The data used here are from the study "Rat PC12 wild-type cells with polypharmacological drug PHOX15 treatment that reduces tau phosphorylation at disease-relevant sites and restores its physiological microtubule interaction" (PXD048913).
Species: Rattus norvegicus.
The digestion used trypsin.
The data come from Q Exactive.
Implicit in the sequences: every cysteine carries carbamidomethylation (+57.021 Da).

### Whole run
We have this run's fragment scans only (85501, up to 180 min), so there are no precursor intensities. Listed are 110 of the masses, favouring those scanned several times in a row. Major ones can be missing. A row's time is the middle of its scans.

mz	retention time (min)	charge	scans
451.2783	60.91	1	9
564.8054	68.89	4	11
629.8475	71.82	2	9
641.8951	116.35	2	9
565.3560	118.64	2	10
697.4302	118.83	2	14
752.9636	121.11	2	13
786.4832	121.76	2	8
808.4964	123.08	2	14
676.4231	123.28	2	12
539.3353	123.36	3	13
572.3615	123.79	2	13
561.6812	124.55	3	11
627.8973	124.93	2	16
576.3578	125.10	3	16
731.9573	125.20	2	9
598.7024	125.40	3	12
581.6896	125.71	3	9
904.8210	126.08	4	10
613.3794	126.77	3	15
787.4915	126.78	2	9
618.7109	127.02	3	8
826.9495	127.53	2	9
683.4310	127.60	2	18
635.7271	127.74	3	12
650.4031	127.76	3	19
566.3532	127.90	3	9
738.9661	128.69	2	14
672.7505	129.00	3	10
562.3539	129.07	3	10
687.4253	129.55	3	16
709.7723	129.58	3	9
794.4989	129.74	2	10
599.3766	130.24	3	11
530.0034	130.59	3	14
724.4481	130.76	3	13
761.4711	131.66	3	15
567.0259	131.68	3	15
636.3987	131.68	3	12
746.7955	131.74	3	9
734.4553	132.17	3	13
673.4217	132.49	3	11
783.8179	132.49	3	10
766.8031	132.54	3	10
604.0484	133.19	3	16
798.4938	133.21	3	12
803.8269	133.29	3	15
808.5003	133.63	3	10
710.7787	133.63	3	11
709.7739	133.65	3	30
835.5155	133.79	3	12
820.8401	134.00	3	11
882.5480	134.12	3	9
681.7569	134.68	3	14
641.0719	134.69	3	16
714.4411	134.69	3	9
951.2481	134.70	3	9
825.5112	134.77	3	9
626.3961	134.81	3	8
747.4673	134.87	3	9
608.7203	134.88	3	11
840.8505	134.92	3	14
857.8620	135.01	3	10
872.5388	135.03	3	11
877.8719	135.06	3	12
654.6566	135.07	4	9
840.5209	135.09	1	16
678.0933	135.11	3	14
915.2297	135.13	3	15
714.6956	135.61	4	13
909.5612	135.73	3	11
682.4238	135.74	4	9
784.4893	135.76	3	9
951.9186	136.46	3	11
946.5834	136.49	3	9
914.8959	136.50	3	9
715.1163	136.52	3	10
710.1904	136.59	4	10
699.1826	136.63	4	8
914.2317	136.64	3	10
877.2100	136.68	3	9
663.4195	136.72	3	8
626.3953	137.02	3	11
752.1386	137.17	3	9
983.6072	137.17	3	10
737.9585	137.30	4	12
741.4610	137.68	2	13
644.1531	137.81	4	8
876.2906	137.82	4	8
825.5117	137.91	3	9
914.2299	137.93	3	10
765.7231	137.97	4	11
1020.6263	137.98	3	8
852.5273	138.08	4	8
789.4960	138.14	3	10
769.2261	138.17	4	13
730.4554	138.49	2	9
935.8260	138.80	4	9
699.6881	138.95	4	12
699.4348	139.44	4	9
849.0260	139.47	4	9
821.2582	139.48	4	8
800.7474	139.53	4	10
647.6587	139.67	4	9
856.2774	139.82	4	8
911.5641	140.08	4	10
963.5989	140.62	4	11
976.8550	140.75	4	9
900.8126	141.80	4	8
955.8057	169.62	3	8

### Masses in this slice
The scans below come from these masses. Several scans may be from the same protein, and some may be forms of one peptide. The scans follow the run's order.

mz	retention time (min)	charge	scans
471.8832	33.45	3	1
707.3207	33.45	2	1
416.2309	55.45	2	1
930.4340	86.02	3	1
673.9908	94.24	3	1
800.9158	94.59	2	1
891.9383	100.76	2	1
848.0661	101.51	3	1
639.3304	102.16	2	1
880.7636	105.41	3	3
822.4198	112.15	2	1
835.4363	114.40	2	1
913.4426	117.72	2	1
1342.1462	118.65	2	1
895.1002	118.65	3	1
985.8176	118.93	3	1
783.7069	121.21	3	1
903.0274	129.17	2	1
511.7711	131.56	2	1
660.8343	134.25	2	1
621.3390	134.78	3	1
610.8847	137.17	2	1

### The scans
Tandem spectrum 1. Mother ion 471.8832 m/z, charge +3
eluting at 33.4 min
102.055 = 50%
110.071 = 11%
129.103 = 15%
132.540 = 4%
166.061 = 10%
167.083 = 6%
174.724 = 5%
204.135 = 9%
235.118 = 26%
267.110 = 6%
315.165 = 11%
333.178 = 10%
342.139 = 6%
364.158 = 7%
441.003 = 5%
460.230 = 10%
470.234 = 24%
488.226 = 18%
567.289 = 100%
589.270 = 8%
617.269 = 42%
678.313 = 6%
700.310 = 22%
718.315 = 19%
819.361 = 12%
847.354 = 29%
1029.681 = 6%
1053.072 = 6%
Peptide call: MREAETEPHEGK
Reliability: good, 90%
Source protein: Protein BUD31 homolog (Bud31, O70454)
Assignments:
ion	m/z
y5	567.289
immonium E	102.055
b5	617.269
b7	847.354
internal PH	235.118
y4	470.234
b6-H2O	700.310
b6	718.315
b4	488.226
y1-H2O	129.103
a7	819.361
immonium H	110.071
y3-H2O	315.165
y3	333.178
a4	460.230
y2	204.135
a5	589.270
internal EPH	364.158
y6-H2O	678.313
internal HE	267.110

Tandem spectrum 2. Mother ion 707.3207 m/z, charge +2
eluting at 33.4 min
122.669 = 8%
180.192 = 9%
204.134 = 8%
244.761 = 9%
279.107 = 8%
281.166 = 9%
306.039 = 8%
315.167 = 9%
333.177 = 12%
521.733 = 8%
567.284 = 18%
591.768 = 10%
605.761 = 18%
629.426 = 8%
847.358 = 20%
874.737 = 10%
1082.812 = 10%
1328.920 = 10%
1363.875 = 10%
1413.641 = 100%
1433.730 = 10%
Same neutral mass as scan 1, at another charge and at about the same time. Shared peaks include that scan's b7, y2, y3 and y5.
Peptide call: MREAETEPHEGK
Reliability: good, 90%
Source protein: Protein BUD31 homolog (Bud31, O70454)
Assignments:
ion	m/z
prec	1413.641
b7	847.358
y5	567.284
b10++	605.761
y3	333.177
y3-H2O	315.167
y2	204.134

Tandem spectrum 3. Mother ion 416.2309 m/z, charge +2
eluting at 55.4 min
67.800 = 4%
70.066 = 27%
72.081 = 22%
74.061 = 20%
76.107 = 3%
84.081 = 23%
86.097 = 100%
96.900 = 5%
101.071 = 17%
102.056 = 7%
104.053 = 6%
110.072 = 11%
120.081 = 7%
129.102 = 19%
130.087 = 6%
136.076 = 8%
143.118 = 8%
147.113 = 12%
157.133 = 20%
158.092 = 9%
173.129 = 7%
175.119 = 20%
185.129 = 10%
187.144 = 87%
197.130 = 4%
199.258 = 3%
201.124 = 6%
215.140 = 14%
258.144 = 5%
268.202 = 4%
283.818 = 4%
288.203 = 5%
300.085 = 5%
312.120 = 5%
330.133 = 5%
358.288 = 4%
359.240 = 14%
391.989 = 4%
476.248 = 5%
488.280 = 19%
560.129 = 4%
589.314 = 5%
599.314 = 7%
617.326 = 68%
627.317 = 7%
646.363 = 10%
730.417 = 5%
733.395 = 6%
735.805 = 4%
Peptide call: TLEEAIR
Reliability: firm, 98%
Source protein: Annexin (Anxa11, F7FLB7)
Assignments:
ion	m/z
immonium L/I	86.097
a2	187.144
y5	617.326
internal AI-CO	157.133
a1	74.061
y1	175.119
y4	488.280
b2	215.140
y3	359.240
internal AI	185.129
y1-NH3	158.092
immonium E	102.056
y5-H2O	599.314
y2	288.203
b2-H2O	197.130

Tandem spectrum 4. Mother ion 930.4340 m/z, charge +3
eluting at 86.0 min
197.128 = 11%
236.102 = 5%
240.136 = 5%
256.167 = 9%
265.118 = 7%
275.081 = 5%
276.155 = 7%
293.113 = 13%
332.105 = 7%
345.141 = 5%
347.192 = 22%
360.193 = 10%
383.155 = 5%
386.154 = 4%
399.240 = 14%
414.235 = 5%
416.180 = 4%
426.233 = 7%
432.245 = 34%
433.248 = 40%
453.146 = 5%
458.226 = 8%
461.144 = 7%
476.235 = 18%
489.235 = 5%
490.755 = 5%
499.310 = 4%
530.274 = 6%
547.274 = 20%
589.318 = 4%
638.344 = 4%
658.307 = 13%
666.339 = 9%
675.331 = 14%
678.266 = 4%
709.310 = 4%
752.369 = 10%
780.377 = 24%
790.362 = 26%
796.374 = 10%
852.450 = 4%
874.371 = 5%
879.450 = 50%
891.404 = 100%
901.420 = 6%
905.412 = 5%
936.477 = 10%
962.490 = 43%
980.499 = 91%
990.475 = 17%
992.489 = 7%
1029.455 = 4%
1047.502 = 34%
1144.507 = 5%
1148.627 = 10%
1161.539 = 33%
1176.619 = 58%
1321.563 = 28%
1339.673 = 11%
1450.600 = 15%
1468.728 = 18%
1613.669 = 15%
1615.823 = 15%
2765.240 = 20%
Peptide call: AIALCHNVTPVYECNGVTDQAEAEK
Reliability: firm, 99%
Source protein: Phospholipid-transporting ATPase (Atp9a, A0A8I6GI47)
Assignments:
ion	m/z
y8	891.404
b9	980.499
b11	1176.619
b8	879.450
b9-H2O	962.490
y10	1047.502
y11	1161.539
y12	1321.563
y7	790.362
b7	780.377
y3	347.192
y5	547.274
b13	1468.728
y4	476.235
y9	990.475
y14	1613.669
y13	1450.600
y6	675.331
internal YE	293.113
y6-NH3	658.307
b12	1339.673
internal PV	197.128
a11	1148.627
internal PVY	360.193
b6	666.339
b3	256.167
y4-H2O	458.226
internal ECNG	461.144
internal YE-CO	265.118
internal CNG	332.105
y2	276.155
b10-H2O++	530.274
internal CN	275.081
y11-NH3	1144.507
internal PVYE	489.235
y8-NH3	874.371
b9++	490.755
internal TDQ	345.141
internal YEC	453.146
y16++	905.412
a6	638.344
internal TDQA	416.180

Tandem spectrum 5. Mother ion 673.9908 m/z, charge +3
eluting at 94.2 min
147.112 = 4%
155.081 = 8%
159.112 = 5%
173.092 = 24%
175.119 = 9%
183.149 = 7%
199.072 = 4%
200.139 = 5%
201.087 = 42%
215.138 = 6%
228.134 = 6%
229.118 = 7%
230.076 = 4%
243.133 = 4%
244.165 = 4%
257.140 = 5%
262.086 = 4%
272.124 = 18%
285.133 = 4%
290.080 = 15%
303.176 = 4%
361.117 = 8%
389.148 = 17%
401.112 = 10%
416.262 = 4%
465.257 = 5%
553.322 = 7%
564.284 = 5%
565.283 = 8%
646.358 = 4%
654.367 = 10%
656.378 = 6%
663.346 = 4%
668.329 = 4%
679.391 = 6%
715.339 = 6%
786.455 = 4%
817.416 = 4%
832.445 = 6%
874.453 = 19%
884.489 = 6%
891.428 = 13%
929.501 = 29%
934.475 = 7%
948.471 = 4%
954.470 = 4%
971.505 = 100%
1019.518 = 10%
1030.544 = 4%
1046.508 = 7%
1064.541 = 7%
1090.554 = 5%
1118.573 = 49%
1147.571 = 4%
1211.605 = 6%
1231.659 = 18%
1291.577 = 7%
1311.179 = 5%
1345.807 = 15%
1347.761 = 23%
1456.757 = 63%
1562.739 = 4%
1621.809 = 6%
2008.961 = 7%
Peptide call: AEAECEVLFPGYTHLQR
Reliability: firm, 99%
Source protein: Argininosuccinate lyase (Asl, P20673)
Assignments:
ion	m/z
y8	971.505
y9	1118.573
b2	201.087
a2	173.092
y7	874.453
b3	272.124
y10	1231.659
internal CEV	389.148
internal EC	290.080
y5	654.367
y1	175.119
internal PG	155.081
internal AEC	361.117
y4	553.322
internal EV	229.118
y3	416.262
y8-NH3	954.470
internal EC-CO	262.086
y2	303.176

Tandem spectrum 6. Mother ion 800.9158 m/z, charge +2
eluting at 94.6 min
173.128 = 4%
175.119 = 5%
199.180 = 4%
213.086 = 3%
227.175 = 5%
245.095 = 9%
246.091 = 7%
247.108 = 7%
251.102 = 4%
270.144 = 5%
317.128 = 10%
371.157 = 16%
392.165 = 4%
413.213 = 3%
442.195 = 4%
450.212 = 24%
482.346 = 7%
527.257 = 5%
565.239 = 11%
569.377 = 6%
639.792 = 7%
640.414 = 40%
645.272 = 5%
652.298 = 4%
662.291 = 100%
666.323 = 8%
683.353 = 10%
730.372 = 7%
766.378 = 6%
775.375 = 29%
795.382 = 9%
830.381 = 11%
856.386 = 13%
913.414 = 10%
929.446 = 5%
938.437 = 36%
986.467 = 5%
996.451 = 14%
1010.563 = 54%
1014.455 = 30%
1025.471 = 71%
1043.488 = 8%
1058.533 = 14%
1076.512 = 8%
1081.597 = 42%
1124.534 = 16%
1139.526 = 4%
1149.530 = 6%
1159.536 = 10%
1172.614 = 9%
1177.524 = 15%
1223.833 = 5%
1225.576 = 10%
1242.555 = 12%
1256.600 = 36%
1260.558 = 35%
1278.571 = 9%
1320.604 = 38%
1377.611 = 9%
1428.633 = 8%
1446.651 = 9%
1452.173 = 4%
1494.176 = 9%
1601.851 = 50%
Peptide call: NMALLSQLYHSPAR
Reliability: good, 90%
Source protein: ELAV-like protein 1 (Elavl1, B5DF91)
Assignments:
ion	m/z
y9	1058.533
b3	317.128
b2	246.091
y1	175.119
y4-NH3	413.213
Looks chimeric with: ANIRDNGDGTYTVSYLPDMSGR (3+, m/z 801.37): y4 450.212, y5 565.239, y6 662.291, y7 775.375, b8 856.386, b9 913.414, y8 938.437, b10 1014.455, y9 1025.471, y10 1124.534, b11 1177.524, b12 1278.571

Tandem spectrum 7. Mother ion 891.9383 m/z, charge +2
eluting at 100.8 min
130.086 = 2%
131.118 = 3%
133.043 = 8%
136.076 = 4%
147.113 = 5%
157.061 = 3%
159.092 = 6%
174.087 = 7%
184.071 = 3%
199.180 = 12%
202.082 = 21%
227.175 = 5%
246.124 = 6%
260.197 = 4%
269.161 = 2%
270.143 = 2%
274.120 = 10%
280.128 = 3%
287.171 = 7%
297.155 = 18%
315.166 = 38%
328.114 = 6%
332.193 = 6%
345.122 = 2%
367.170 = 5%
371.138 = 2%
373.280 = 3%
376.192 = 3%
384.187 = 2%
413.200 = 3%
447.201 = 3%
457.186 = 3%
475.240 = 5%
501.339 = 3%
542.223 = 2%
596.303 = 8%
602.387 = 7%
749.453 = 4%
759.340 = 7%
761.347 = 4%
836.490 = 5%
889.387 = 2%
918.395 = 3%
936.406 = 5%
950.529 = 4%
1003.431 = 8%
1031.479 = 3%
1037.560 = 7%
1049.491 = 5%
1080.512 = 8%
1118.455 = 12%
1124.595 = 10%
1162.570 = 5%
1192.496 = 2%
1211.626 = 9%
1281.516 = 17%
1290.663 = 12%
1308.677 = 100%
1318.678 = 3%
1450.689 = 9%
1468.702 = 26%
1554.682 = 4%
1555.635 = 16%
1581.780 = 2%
Peptide call: NSLCPSSSNSFTQLLK
Reliability: firm, 99%
Source protein: 26 kDa cell surface protein TAPA-1 (rCG_47614, A6HYA2)
Assignments:
ion	m/z
y12	1308.677
b3	315.166
y13	1468.702
b2	202.082
b3-H2O	297.155
y12-H2O	1290.663
internal LL-CO	199.180
y10	1124.595
internal LC	274.120
y11	1211.626
y13-H2O	1450.689
immonium C(cam)	133.043
y9	1037.560
a2	174.087
y5	602.387
a3	287.171
internal LL	227.175
y7	836.490
y1	147.113
y2	260.197
y8	950.529
y6	749.453
b4-H2O	457.186
y3	373.280
b2-H2O	184.071
y4	501.339
y1-NH3	130.086
internal CPS	345.122
y14	1581.780

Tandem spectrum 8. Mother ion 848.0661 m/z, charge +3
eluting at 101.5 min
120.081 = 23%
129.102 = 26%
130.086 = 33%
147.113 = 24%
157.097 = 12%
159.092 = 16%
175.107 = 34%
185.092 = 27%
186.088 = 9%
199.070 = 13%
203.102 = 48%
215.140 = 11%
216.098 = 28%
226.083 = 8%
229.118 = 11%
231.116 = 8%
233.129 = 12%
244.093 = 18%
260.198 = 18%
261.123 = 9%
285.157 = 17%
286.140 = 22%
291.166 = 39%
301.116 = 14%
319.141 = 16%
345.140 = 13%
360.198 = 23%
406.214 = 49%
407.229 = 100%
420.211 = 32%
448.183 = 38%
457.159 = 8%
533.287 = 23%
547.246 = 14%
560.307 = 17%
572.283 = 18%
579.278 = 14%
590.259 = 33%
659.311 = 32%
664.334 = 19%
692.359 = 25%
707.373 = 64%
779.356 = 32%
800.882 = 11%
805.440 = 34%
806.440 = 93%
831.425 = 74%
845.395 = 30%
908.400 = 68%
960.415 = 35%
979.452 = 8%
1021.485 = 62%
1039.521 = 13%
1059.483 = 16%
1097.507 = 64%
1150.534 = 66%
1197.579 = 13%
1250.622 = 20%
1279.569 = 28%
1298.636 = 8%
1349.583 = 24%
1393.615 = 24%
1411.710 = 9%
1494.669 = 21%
Peptide call: LTTDLPGHADEVYAVDWSPDGQR
Reliability: good, 90%
Source protein: Notchless protein homolog 1 (Nle1, B2GV82)
Assignments:
ion	m/z
b11	1150.534
b10	1021.485
y8	960.415
y6	659.311
y7	845.395
y3	360.198
y5	572.283
immonium W	159.092
y9	1059.483
b2	215.140
Looks chimeric with: TTTNEELEDMLESGK (2+, m/z 848.89): y1 147.113, b2 203.102, y3 291.166, y4 420.211, y6 664.334, y7 779.356, y8 908.400, y11 1279.569, y12 1393.615, y13 1494.669

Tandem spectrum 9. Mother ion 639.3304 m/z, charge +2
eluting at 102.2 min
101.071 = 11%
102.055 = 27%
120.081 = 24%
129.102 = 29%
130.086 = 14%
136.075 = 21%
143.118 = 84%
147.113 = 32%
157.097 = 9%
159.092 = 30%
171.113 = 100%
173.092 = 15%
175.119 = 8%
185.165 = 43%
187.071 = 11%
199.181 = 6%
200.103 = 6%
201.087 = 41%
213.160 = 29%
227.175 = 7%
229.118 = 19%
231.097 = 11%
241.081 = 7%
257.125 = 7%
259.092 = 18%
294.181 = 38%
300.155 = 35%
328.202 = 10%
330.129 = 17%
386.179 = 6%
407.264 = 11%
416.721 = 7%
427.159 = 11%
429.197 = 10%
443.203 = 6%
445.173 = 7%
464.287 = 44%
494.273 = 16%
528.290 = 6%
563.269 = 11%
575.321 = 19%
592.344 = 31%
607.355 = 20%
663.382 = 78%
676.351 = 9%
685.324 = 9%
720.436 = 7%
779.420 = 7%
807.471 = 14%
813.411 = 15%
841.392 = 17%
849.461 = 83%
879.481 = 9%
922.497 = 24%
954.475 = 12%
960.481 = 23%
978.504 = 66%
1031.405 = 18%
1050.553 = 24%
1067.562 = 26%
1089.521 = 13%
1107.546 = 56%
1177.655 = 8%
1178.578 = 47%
Peptide call: VAEEWAQGIFK
Reliability: firm, 99%
Source protein: Argininosuccinate lyase (Asl, P20673)
Assignments:
ion	m/z
b2	171.113
a2	143.118
y7	849.461
y6	663.382
y8	978.504
y9	1107.546
y10	1178.578
y4	464.287
internal AE	201.087
y2	294.181
b3	300.155
y1	147.113
y5	592.344
immonium W	159.092
y1-H2O	129.102
immonium E	102.055
immonium F	120.081
y5-NH3	575.321
internal EE	259.092
internal AEE	330.129
internal AE-CO	173.092
y1-NH3	130.086
y3	407.264
immonium Q	101.071
internal EE-CO	231.097
internal EEW-H2O	427.159
b4	429.197
internal AQG	257.125
internal EE-H2O	241.081
internal EEW	445.173
y7-NH3++	416.721
internal AQ	200.103
internal WAQG	443.203
internal WAQ	386.179

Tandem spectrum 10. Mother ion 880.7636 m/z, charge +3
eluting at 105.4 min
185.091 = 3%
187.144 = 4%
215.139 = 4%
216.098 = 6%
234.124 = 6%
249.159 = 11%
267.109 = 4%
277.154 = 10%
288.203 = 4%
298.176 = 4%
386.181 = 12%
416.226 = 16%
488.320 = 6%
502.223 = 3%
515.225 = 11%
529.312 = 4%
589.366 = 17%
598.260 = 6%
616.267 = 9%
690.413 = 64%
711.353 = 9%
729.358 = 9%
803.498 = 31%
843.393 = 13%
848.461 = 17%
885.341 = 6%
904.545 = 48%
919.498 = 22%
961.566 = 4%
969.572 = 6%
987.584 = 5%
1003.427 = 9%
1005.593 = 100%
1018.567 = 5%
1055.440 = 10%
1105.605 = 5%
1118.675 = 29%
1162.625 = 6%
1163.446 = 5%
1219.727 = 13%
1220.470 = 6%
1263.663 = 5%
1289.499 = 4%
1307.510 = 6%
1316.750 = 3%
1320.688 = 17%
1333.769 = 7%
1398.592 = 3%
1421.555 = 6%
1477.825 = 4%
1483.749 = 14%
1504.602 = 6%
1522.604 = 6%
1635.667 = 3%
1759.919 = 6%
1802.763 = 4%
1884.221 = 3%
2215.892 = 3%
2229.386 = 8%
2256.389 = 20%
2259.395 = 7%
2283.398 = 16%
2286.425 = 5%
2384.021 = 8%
Peptide call: TFHETLNCCGSNTLTTLTTTVLR
Reliability: firm, 99%
Source protein: 26 kDa cell surface protein TAPA-1 (rCG_47614, A6HYA2)
Assignments:
ion	m/z
y9	1005.593
y6	690.413
y8	904.545
y7	803.498
y10	1118.675
y5	589.366
b7	843.393
y11	1219.727
b3	386.181
b4	515.225
b8	1003.427
b6	729.358
b5	616.267
b6-H2O	711.353
y12	1333.769
b12	1421.555
b13	1522.604
b13-H2O	1504.602
b10	1220.470
b11	1307.510
y4	488.320
b5-H2O	598.260
internal NT	216.098
y9-H2O	987.584
b9	1163.446
internal TL-CO	187.144
b11-H2O	1289.499
y2	288.203
y14	1477.825
internal TL	215.139
internal HE	267.109
b8++	502.223
b14	1635.667
y12-NH3	1316.750
Looks chimeric with: YLYGTGSVAGVYLPGSR (2+, m/z 880.46): b2 277.154, y4 416.226, y5 529.312, y8 848.461, y9 919.498, y10 1018.567, y11 1105.605, y12 1162.625, y13 1263.663, y14 1320.688, y15 1483.749

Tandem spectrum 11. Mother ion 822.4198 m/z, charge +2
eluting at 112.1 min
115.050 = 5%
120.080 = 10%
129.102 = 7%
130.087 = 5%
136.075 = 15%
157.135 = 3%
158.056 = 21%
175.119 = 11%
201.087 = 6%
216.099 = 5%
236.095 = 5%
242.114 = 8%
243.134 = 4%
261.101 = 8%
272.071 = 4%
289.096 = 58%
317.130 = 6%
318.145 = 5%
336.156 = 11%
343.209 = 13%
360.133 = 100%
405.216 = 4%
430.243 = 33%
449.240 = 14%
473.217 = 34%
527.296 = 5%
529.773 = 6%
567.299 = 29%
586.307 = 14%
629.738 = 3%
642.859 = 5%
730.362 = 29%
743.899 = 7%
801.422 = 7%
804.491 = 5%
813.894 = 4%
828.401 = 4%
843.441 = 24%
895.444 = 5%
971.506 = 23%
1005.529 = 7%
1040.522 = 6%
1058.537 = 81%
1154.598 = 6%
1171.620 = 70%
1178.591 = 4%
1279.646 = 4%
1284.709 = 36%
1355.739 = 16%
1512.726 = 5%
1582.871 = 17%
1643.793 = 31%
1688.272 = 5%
Compared with scan 6, this peptide measures about 43.01 Da heavier. Shared peaks include scan 6's y1 and y9. Moved by the same mass: that scan's b2 to 289.096, b3 to 360.133.
Peptide call: [Carbamyl]-NMALLSQLYHSPAR
Reliability: good, 90%
Source protein: ELAV-like protein 1 (Elavl1, B5DF91)
Assignments:
ion	m/z
b3	360.133
y9	1058.537
y10	1171.620
b2	289.096
y11	1284.709
b4	473.217
y4	430.243
y5	567.299
y6	730.362
y7	843.441
y8	971.506
b1	158.056
y12	1355.739
immonium Y	136.075
b5	586.307
y3	343.209
y1	175.119
a2	261.101
y13++	743.899
y10-NH3	1154.598
y9++	529.773
y9-H2O	1040.522
y11++	642.859
internal SQ	216.099
b2-NH3	272.071
internal QLY	405.216

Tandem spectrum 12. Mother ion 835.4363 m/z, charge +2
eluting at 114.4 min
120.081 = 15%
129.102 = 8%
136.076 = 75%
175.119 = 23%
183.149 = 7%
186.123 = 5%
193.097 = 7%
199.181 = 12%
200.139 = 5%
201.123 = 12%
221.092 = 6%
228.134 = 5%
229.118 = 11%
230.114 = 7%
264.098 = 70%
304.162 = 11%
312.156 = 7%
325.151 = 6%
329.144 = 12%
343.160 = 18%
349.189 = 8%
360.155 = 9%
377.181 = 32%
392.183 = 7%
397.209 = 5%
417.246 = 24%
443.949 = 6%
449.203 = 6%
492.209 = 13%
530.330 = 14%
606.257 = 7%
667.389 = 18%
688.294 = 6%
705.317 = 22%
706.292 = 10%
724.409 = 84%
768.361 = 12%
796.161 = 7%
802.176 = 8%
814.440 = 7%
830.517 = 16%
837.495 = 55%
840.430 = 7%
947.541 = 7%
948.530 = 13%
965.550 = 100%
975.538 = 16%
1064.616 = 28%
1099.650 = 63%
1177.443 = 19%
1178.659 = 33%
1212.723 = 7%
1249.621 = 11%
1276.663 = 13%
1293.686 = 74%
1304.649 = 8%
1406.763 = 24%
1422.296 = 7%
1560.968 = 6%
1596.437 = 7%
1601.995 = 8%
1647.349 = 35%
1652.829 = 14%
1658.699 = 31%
Peptide call: [Carbamyl]-GYLDNVQLGHILER
Reliability: good, 85%
Source protein: ATP-binding cassette sub-family D member 3 (Abcd3, P16970)
Assignments:
ion	m/z
y8	965.550
y6	724.409
immonium Y	136.076
y11	1293.686
b2	264.098
y7	837.495
y10	1178.659
b3	377.181
y9	1064.616
y12	1406.763
y3	417.246
y1	175.119
b6	705.317
internal LDN	343.160
y5	667.389
y4	530.330
b4	492.209
y11-NH3	1276.663
y8-NH3	948.530
internal LD-CO	201.123
internal DNV	329.144
y2	304.162
internal LD	229.118
a3	349.189
b5	606.257
internal YLD	392.183
y8-H2O	947.541
b6-NH3	688.294
internal VQ	228.134
internal VQ-CO	200.139

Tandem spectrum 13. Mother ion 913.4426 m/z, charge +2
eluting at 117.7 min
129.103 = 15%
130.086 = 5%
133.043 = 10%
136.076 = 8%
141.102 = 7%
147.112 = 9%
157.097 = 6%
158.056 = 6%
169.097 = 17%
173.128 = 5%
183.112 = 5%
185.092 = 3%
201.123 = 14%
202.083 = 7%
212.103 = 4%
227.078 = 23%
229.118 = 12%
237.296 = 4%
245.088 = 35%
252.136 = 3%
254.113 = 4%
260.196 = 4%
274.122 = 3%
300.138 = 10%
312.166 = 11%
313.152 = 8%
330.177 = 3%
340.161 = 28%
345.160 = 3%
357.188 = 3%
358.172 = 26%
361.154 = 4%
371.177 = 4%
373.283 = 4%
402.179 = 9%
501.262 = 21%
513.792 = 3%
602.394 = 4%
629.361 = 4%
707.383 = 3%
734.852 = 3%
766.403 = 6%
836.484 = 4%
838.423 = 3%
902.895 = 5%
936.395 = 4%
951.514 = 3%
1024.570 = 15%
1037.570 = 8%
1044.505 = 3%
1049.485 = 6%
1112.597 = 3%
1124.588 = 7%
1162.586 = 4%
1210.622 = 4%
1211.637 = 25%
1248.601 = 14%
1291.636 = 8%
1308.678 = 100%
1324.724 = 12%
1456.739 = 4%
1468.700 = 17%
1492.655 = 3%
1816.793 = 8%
Against scan 7, this peptide measures about 43.01 Da heavier. Recurring here: scan 7's y3, y5, y7, y9, y10, y11, y12 and y13. Shifted by that mass: that scan's b2 to 245.088, b3 to 358.172.
Peptide call: [Carbamyl]-NSLCPSSSNSFTQLLK
Reliability: good, 90%
Source protein: 26 kDa cell surface protein TAPA-1 (rCG_47614, A6HYA2)
Assignments:
ion	m/z
y12	1308.678
b2	245.088
b3-H2O	340.161
b3	358.172
y11	1211.637
b2-H2O	227.078
y13	1468.700
y1-H2O	129.103
internal SL	201.123
immonium C(cam)	133.043
y1	147.112
y9	1037.570
y12-NH3	1291.636
internal SN	202.083
y10	1124.588
internal PS-CO	157.097
b1	158.056
internal SL-H2O	183.112
internal SL-CO	173.128
y1-NH3	130.086
internal SLC	361.154
internal LCP	371.177
y3	373.283
y7	836.484
y2	260.196
y5	602.394
internal LC	274.122
y13++	734.852
internal PS	185.092
a3	330.177

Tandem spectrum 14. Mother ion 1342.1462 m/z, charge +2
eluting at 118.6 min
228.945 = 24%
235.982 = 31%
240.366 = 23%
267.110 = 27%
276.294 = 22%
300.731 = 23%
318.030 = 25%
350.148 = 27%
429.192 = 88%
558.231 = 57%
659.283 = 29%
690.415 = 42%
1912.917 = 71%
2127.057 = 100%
Peptide call: [Carbamyl]-TFHETLNCCGSNTLTTLTTTVLR
Reliability: tentative, 40%
Source protein: 26 kDa cell surface protein TAPA-1 (rCG_47614, A6HYA2), if the peptide is right
Assignments:
ion	m/z
b3	429.192
b4	558.231
y6	690.415
b5	659.283

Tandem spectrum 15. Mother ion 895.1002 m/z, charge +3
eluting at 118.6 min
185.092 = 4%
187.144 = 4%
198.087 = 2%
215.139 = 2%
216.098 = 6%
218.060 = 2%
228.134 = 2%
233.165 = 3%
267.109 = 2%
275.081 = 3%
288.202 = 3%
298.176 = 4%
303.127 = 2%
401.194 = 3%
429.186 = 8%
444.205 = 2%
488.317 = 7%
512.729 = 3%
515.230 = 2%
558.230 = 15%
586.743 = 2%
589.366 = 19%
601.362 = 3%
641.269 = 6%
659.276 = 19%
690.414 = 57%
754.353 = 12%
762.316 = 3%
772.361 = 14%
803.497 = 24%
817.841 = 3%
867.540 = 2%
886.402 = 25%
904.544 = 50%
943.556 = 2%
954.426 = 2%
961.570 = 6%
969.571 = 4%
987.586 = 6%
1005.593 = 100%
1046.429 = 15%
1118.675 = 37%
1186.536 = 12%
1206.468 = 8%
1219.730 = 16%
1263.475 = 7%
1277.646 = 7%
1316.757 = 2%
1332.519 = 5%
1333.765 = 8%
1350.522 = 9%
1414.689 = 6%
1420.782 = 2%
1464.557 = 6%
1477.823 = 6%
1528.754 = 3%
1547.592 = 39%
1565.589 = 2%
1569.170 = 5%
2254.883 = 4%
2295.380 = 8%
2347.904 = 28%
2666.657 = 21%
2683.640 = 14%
Relative to scan 10, this peptide measures about 43.01 Da heavier. Shared peaks include that scan's y6, y7, y8, y9, y10, y11, y12 and y14. Moved by the same mass: scan 10's b3 to 429.186, b4 to 558.230, b5 to 659.276, b6 to 772.361, b7 to 886.402.
Peptide call: [Carbamyl]-TFHETLNCCGSNTLTTLTTTVLR
Reliability: good, 85%
Source protein: 26 kDa cell surface protein TAPA-1 (rCG_47614, A6HYA2)
Assignments:
ion	m/z
y9	1005.593
y6	690.414
y8	904.544
b13-H2O	1547.592
y10	1118.675
b7	886.402
y7	803.497
y5	589.366
b5	659.276
y11	1219.730
b4	558.230
b8	1046.429
b6	772.361
b6-H2O	754.353
b11	1350.522
y12	1333.765
b9	1206.468
b3	429.186
y4	488.317
b10	1263.475
y14	1477.823
b5-H2O	641.269
y9-H2O	987.586
b12	1464.557
internal NT	216.098
b11-H2O	1332.519
internal TL-CO	187.144
y11-H2O++	601.362
internal NC	275.081
y2	288.202
a3	401.194
internal TL	215.139
internal CG	218.060
b13	1565.589
internal HE	267.109
internal SNT	303.127
internal NT-H2O	198.087
y13	1420.782
internal LN	228.134

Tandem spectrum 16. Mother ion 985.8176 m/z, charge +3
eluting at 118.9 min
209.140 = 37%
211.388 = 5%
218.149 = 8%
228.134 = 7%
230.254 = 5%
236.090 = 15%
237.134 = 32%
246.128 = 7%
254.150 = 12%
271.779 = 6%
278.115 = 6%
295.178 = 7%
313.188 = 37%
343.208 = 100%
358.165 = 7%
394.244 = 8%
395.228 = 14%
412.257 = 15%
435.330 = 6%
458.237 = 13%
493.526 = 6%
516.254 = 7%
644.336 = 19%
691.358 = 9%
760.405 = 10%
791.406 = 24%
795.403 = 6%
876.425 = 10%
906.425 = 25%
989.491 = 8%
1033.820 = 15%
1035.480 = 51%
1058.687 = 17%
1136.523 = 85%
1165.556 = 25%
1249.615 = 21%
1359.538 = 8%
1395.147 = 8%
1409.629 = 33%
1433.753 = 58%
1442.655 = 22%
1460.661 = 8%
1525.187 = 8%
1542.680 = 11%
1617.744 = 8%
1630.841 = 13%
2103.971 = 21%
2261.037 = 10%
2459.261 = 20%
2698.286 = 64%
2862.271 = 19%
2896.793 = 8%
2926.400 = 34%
Peptide call: QALVVGKPSPYMFQCITEDFSVDPAR
Reliability: good, 90%
Source protein: Chronophin (Pdxp, Q8VD52)
Assignments:
ion	m/z
y3	343.208
y10	1136.523
y9	1035.480
b3	313.188
y12	1409.629
y8	906.425
y7	791.406
y11	1249.615
y6	644.336
b4	412.257
b4-NH3	395.228
y4	458.237
b4-H2O	394.244
b3-H2O	295.178

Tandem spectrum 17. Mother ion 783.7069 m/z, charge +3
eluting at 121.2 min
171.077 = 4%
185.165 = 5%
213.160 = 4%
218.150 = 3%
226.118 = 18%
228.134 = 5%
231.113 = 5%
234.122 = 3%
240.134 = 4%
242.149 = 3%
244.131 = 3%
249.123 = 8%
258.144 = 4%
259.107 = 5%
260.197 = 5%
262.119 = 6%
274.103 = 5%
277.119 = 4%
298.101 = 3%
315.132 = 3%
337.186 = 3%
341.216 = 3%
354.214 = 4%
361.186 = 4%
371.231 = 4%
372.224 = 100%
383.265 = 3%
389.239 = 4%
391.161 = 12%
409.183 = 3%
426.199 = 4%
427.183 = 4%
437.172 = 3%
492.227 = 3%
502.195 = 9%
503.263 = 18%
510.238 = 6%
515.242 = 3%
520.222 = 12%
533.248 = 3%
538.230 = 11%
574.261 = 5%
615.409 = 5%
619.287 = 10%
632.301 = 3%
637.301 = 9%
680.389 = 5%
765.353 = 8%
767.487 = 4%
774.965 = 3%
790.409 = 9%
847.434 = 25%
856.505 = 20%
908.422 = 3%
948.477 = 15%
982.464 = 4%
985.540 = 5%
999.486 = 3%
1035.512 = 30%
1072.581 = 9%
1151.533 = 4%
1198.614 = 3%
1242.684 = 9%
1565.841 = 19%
Peptide call: EFNFVQLSDAYSTGSSLMPQK
Reliability: firm, 99%
Source protein: Argininosuccinate lyase (Asl, P20673)
Assignments:
ion	m/z
y3	372.224
y10	1035.512
y8	847.434
y4	503.263
internal PQ	226.118
y9	948.477
b3	391.161
b4-H2O	520.222
b4	538.230
b5-H2O	619.287
y7	790.409
b5	637.301
a2	249.123
b6	765.353
internal FN	262.119
a4	510.238
internal SDA	274.103
b2-H2O	259.107
internal VQ	228.134
y2-NH3	258.144
b2	277.119
internal NFV	361.186
b10	1151.533
y3-H2O	354.214
internal VQL	341.216
internal FN-CO	234.122
internal QL	242.149

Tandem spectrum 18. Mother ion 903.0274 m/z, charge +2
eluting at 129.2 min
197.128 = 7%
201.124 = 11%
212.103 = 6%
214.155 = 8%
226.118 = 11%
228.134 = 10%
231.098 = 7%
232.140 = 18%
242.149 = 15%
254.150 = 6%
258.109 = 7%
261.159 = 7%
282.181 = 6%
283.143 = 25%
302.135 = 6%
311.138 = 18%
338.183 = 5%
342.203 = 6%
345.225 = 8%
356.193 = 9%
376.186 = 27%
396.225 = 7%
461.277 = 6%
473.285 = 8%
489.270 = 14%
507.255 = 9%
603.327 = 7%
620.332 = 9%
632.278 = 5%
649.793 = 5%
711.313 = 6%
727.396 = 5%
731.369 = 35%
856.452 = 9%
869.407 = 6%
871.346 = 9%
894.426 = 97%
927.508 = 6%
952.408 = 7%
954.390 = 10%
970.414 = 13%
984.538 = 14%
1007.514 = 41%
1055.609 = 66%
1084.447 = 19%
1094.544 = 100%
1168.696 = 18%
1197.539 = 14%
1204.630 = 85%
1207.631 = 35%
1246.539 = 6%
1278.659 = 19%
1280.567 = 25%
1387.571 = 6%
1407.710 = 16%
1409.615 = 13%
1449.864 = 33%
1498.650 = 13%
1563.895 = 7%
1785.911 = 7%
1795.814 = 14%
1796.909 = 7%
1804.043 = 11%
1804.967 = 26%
Peptide call: QLNPALIPTLQELLNK
Reliability: good, 90%
Source protein: Ubiquitin carboxyl-terminal hydrolase 34 (Usp34, A0A8I5ZVK3)
Assignments:
ion	m/z
y9	1055.609
y13	1449.864
y10	1168.696
b2	242.149
b3	356.193
b6-NH3	620.332
b5-NH3	507.255
a2	214.155
y14	1563.895
y2	261.159
y6-NH3	727.396
b3-H2O	338.183
Looks chimeric with: YFTQGNCVNLTEALSLYEEQLGR (3+, m/z 902.43): y2 232.140, b2 311.138, y3 345.225, y4 473.285, b6 711.313, y6 731.369, b7 871.346, y7 894.426, b8 970.414, y8 1007.514, b9 1084.447, y9 1094.544, b10 1197.539, y10 1207.631, y12 1407.710

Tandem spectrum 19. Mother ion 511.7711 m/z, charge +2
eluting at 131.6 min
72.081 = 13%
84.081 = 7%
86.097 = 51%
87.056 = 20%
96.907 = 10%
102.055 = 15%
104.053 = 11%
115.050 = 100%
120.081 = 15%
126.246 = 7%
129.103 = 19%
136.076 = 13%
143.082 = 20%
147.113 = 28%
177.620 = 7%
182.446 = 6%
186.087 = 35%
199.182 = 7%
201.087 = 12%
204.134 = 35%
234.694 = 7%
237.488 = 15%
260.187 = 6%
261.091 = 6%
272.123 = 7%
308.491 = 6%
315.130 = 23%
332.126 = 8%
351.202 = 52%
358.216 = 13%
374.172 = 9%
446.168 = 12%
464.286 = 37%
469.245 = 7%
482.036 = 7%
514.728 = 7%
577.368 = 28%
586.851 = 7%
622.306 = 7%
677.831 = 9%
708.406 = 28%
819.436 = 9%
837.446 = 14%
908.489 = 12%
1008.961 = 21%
Peptide call: unknown

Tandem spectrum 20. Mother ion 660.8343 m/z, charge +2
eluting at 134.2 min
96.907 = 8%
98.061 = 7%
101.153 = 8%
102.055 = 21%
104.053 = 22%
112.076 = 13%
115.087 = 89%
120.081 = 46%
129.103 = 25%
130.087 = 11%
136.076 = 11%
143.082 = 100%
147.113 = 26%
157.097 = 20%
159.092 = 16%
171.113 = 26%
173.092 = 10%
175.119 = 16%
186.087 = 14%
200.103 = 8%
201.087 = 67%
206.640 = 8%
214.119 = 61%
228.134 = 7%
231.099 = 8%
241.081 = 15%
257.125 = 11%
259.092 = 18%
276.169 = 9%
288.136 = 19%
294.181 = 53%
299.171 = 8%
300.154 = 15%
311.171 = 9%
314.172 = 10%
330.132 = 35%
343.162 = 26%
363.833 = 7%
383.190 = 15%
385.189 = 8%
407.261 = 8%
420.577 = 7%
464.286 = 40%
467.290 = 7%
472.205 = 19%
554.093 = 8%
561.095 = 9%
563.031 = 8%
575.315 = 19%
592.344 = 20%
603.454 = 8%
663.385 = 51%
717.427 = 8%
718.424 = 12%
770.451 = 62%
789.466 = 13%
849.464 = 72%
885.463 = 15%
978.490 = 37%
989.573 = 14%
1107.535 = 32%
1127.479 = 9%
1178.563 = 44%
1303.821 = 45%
Against scan 9, this peptide measures about 43.01 Da heavier. The peaks in common include that scan's y2, y3, y4, y5, y6, y7, y8 and y9. Moved by the same mass: scan 9's b2 to 214.119, b3 to 343.162, b4 to 472.205.
Peptide call: [Carbamyl]-VAEEWAQGIFK
Reliability: good, 90%
Source protein: Argininosuccinate lyase (Asl, P20673)
Assignments:
ion	m/z
b1	143.082
a1	115.087
y7	849.464
internal AE	201.087
b2	214.119
y2	294.181
y6	663.385
immonium F	120.081
y4	464.286
y8	978.490
internal AEE	330.132
y9	1107.535
b3	343.162
internal GI	171.113
y1	147.113
y1-H2O	129.103
immonium E	102.055
y5	592.344
b4	472.205
y5-NH3	575.315
internal EE	259.092
immonium W	159.092
internal EE-H2O	241.081
internal QG	186.087
internal AQG	257.125
y1-NH3	130.087
internal AE-CO	173.092
y2-H2O	276.169
y3	407.261
internal EE-CO	231.099
internal AQ	200.103
internal QGI	299.171

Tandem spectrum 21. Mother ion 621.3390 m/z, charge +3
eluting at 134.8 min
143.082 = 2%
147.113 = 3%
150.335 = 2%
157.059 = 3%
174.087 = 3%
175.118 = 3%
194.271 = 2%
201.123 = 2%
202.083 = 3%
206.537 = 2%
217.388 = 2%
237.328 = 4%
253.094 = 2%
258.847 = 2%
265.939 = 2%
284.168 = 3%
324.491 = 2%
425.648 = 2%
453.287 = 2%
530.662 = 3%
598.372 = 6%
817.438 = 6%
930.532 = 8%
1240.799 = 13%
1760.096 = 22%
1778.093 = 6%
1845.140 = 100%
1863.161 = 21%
Peptide call: NSSLAGAAFLLFCLLHK
Reliability: good, 90%
Source protein: ATP-binding cassette sub-family D member 3 (Abcd3, P16970)
Assignments:
ion	m/z
y7	930.532
y6	817.438
a2	174.087
y1	147.113
b2	202.083
y2	284.168

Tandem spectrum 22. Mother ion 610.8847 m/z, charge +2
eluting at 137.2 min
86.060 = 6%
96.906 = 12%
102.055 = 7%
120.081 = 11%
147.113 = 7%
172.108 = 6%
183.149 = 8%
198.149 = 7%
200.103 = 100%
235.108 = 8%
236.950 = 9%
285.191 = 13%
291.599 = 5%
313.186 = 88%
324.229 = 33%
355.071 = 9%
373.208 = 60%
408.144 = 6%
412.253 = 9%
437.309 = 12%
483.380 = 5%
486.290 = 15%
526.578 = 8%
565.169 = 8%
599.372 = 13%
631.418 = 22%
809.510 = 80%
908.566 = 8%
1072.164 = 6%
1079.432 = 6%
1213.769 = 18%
Peptide call: [Carbamyl]-GVLVPILLPEK
Reliability: good, 85%
Source protein: Mannose-P-dolichol utilization defect 1 protein (Mpdu1, A6HFS6)
Assignments:
ion	m/z
b2	200.103
b3	313.186
y7	809.510
y3	373.208
internal PIL	324.229
y4	486.290
y5	599.372
a3	285.191
internal PILL	437.309
b4	412.253
y8	908.566
immonium E	102.055
y1	147.113
a2	172.108

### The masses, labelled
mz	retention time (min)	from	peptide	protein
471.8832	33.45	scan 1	MREAETEPHEGK	Bud31
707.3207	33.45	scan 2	MREAETEPHEGK	Bud31
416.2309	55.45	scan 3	TLEEAIR	Anxa11
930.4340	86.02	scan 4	AIALCHNVTPVYECNGVTDQAEAEK	Atp9a
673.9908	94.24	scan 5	AEAECEVLFPGYTHLQR	Asl
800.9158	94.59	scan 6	NMALLSQLYHSPAR	Elavl1
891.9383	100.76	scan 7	NSLCPSSSNSFTQLLK	26 kDa cell surface protein TAPA-1 (A6HYA2)
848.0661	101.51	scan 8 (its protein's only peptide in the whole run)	LTTDLPGHADEVYAVDWSPDGQR	Nle1 (rests on one peptide)
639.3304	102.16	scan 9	VAEEWAQGIFK	Asl
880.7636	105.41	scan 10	TFHETLNCCGSNTLTTLTTTVLR	26 kDa cell surface protein TAPA-1 (A6HYA2)
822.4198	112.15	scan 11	[Carbamyl]-NMALLSQLYHSPAR	Elavl1
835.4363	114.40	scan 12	[Carbamyl]-GYLDNVQLGHILER	Abcd3
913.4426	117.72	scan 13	[Carbamyl]-NSLCPSSSNSFTQLLK	26 kDa cell surface protein TAPA-1 (A6HYA2)
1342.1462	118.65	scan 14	[Carbamyl]-TFHETLNCCGSNTLTTLTTTVLR (only a guess)	26 kDa cell surface protein TAPA-1 (A6HYA2), if the peptide is right
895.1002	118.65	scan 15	[Carbamyl]-TFHETLNCCGSNTLTTLTTTVLR	26 kDa cell surface protein TAPA-1 (A6HYA2)
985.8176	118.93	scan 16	QALVVGKPSPYMFQCITEDFSVDPAR	Pdxp
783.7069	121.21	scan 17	EFNFVQLSDAYSTGSSLMPQK	Asl
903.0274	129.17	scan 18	QLNPALIPTLQELLNK	Usp34
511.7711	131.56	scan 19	unlabelled	-
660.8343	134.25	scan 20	[Carbamyl]-VAEEWAQGIFK	Asl
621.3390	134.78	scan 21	NSSLAGAAFLLFCLLHK	Abcd3
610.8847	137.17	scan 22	[Carbamyl]-GVLVPILLPEK	Mpdu1

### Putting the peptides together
- Scans 5, 9, 17 and 20: 3 peptides of Argininosuccinate lyase (Asl, P20673). These scans cover residues 70-80, 147-163 and 267-287 of its 461 residues.
- Scans 7, 10, 13 and 15: 2 peptides of 26 kDa cell surface protein TAPA-1 (rCG_47614, A6HYA2). These scans cover residues 78-116 of its 165 residues. Scan 14 may belong here too.
- Scans 12 and 21: 2 peptides of ATP-binding cassette sub-family D member 3 (Abcd3, P16970). These scans cover residues 12-28 and 544-557 of its 659 residues.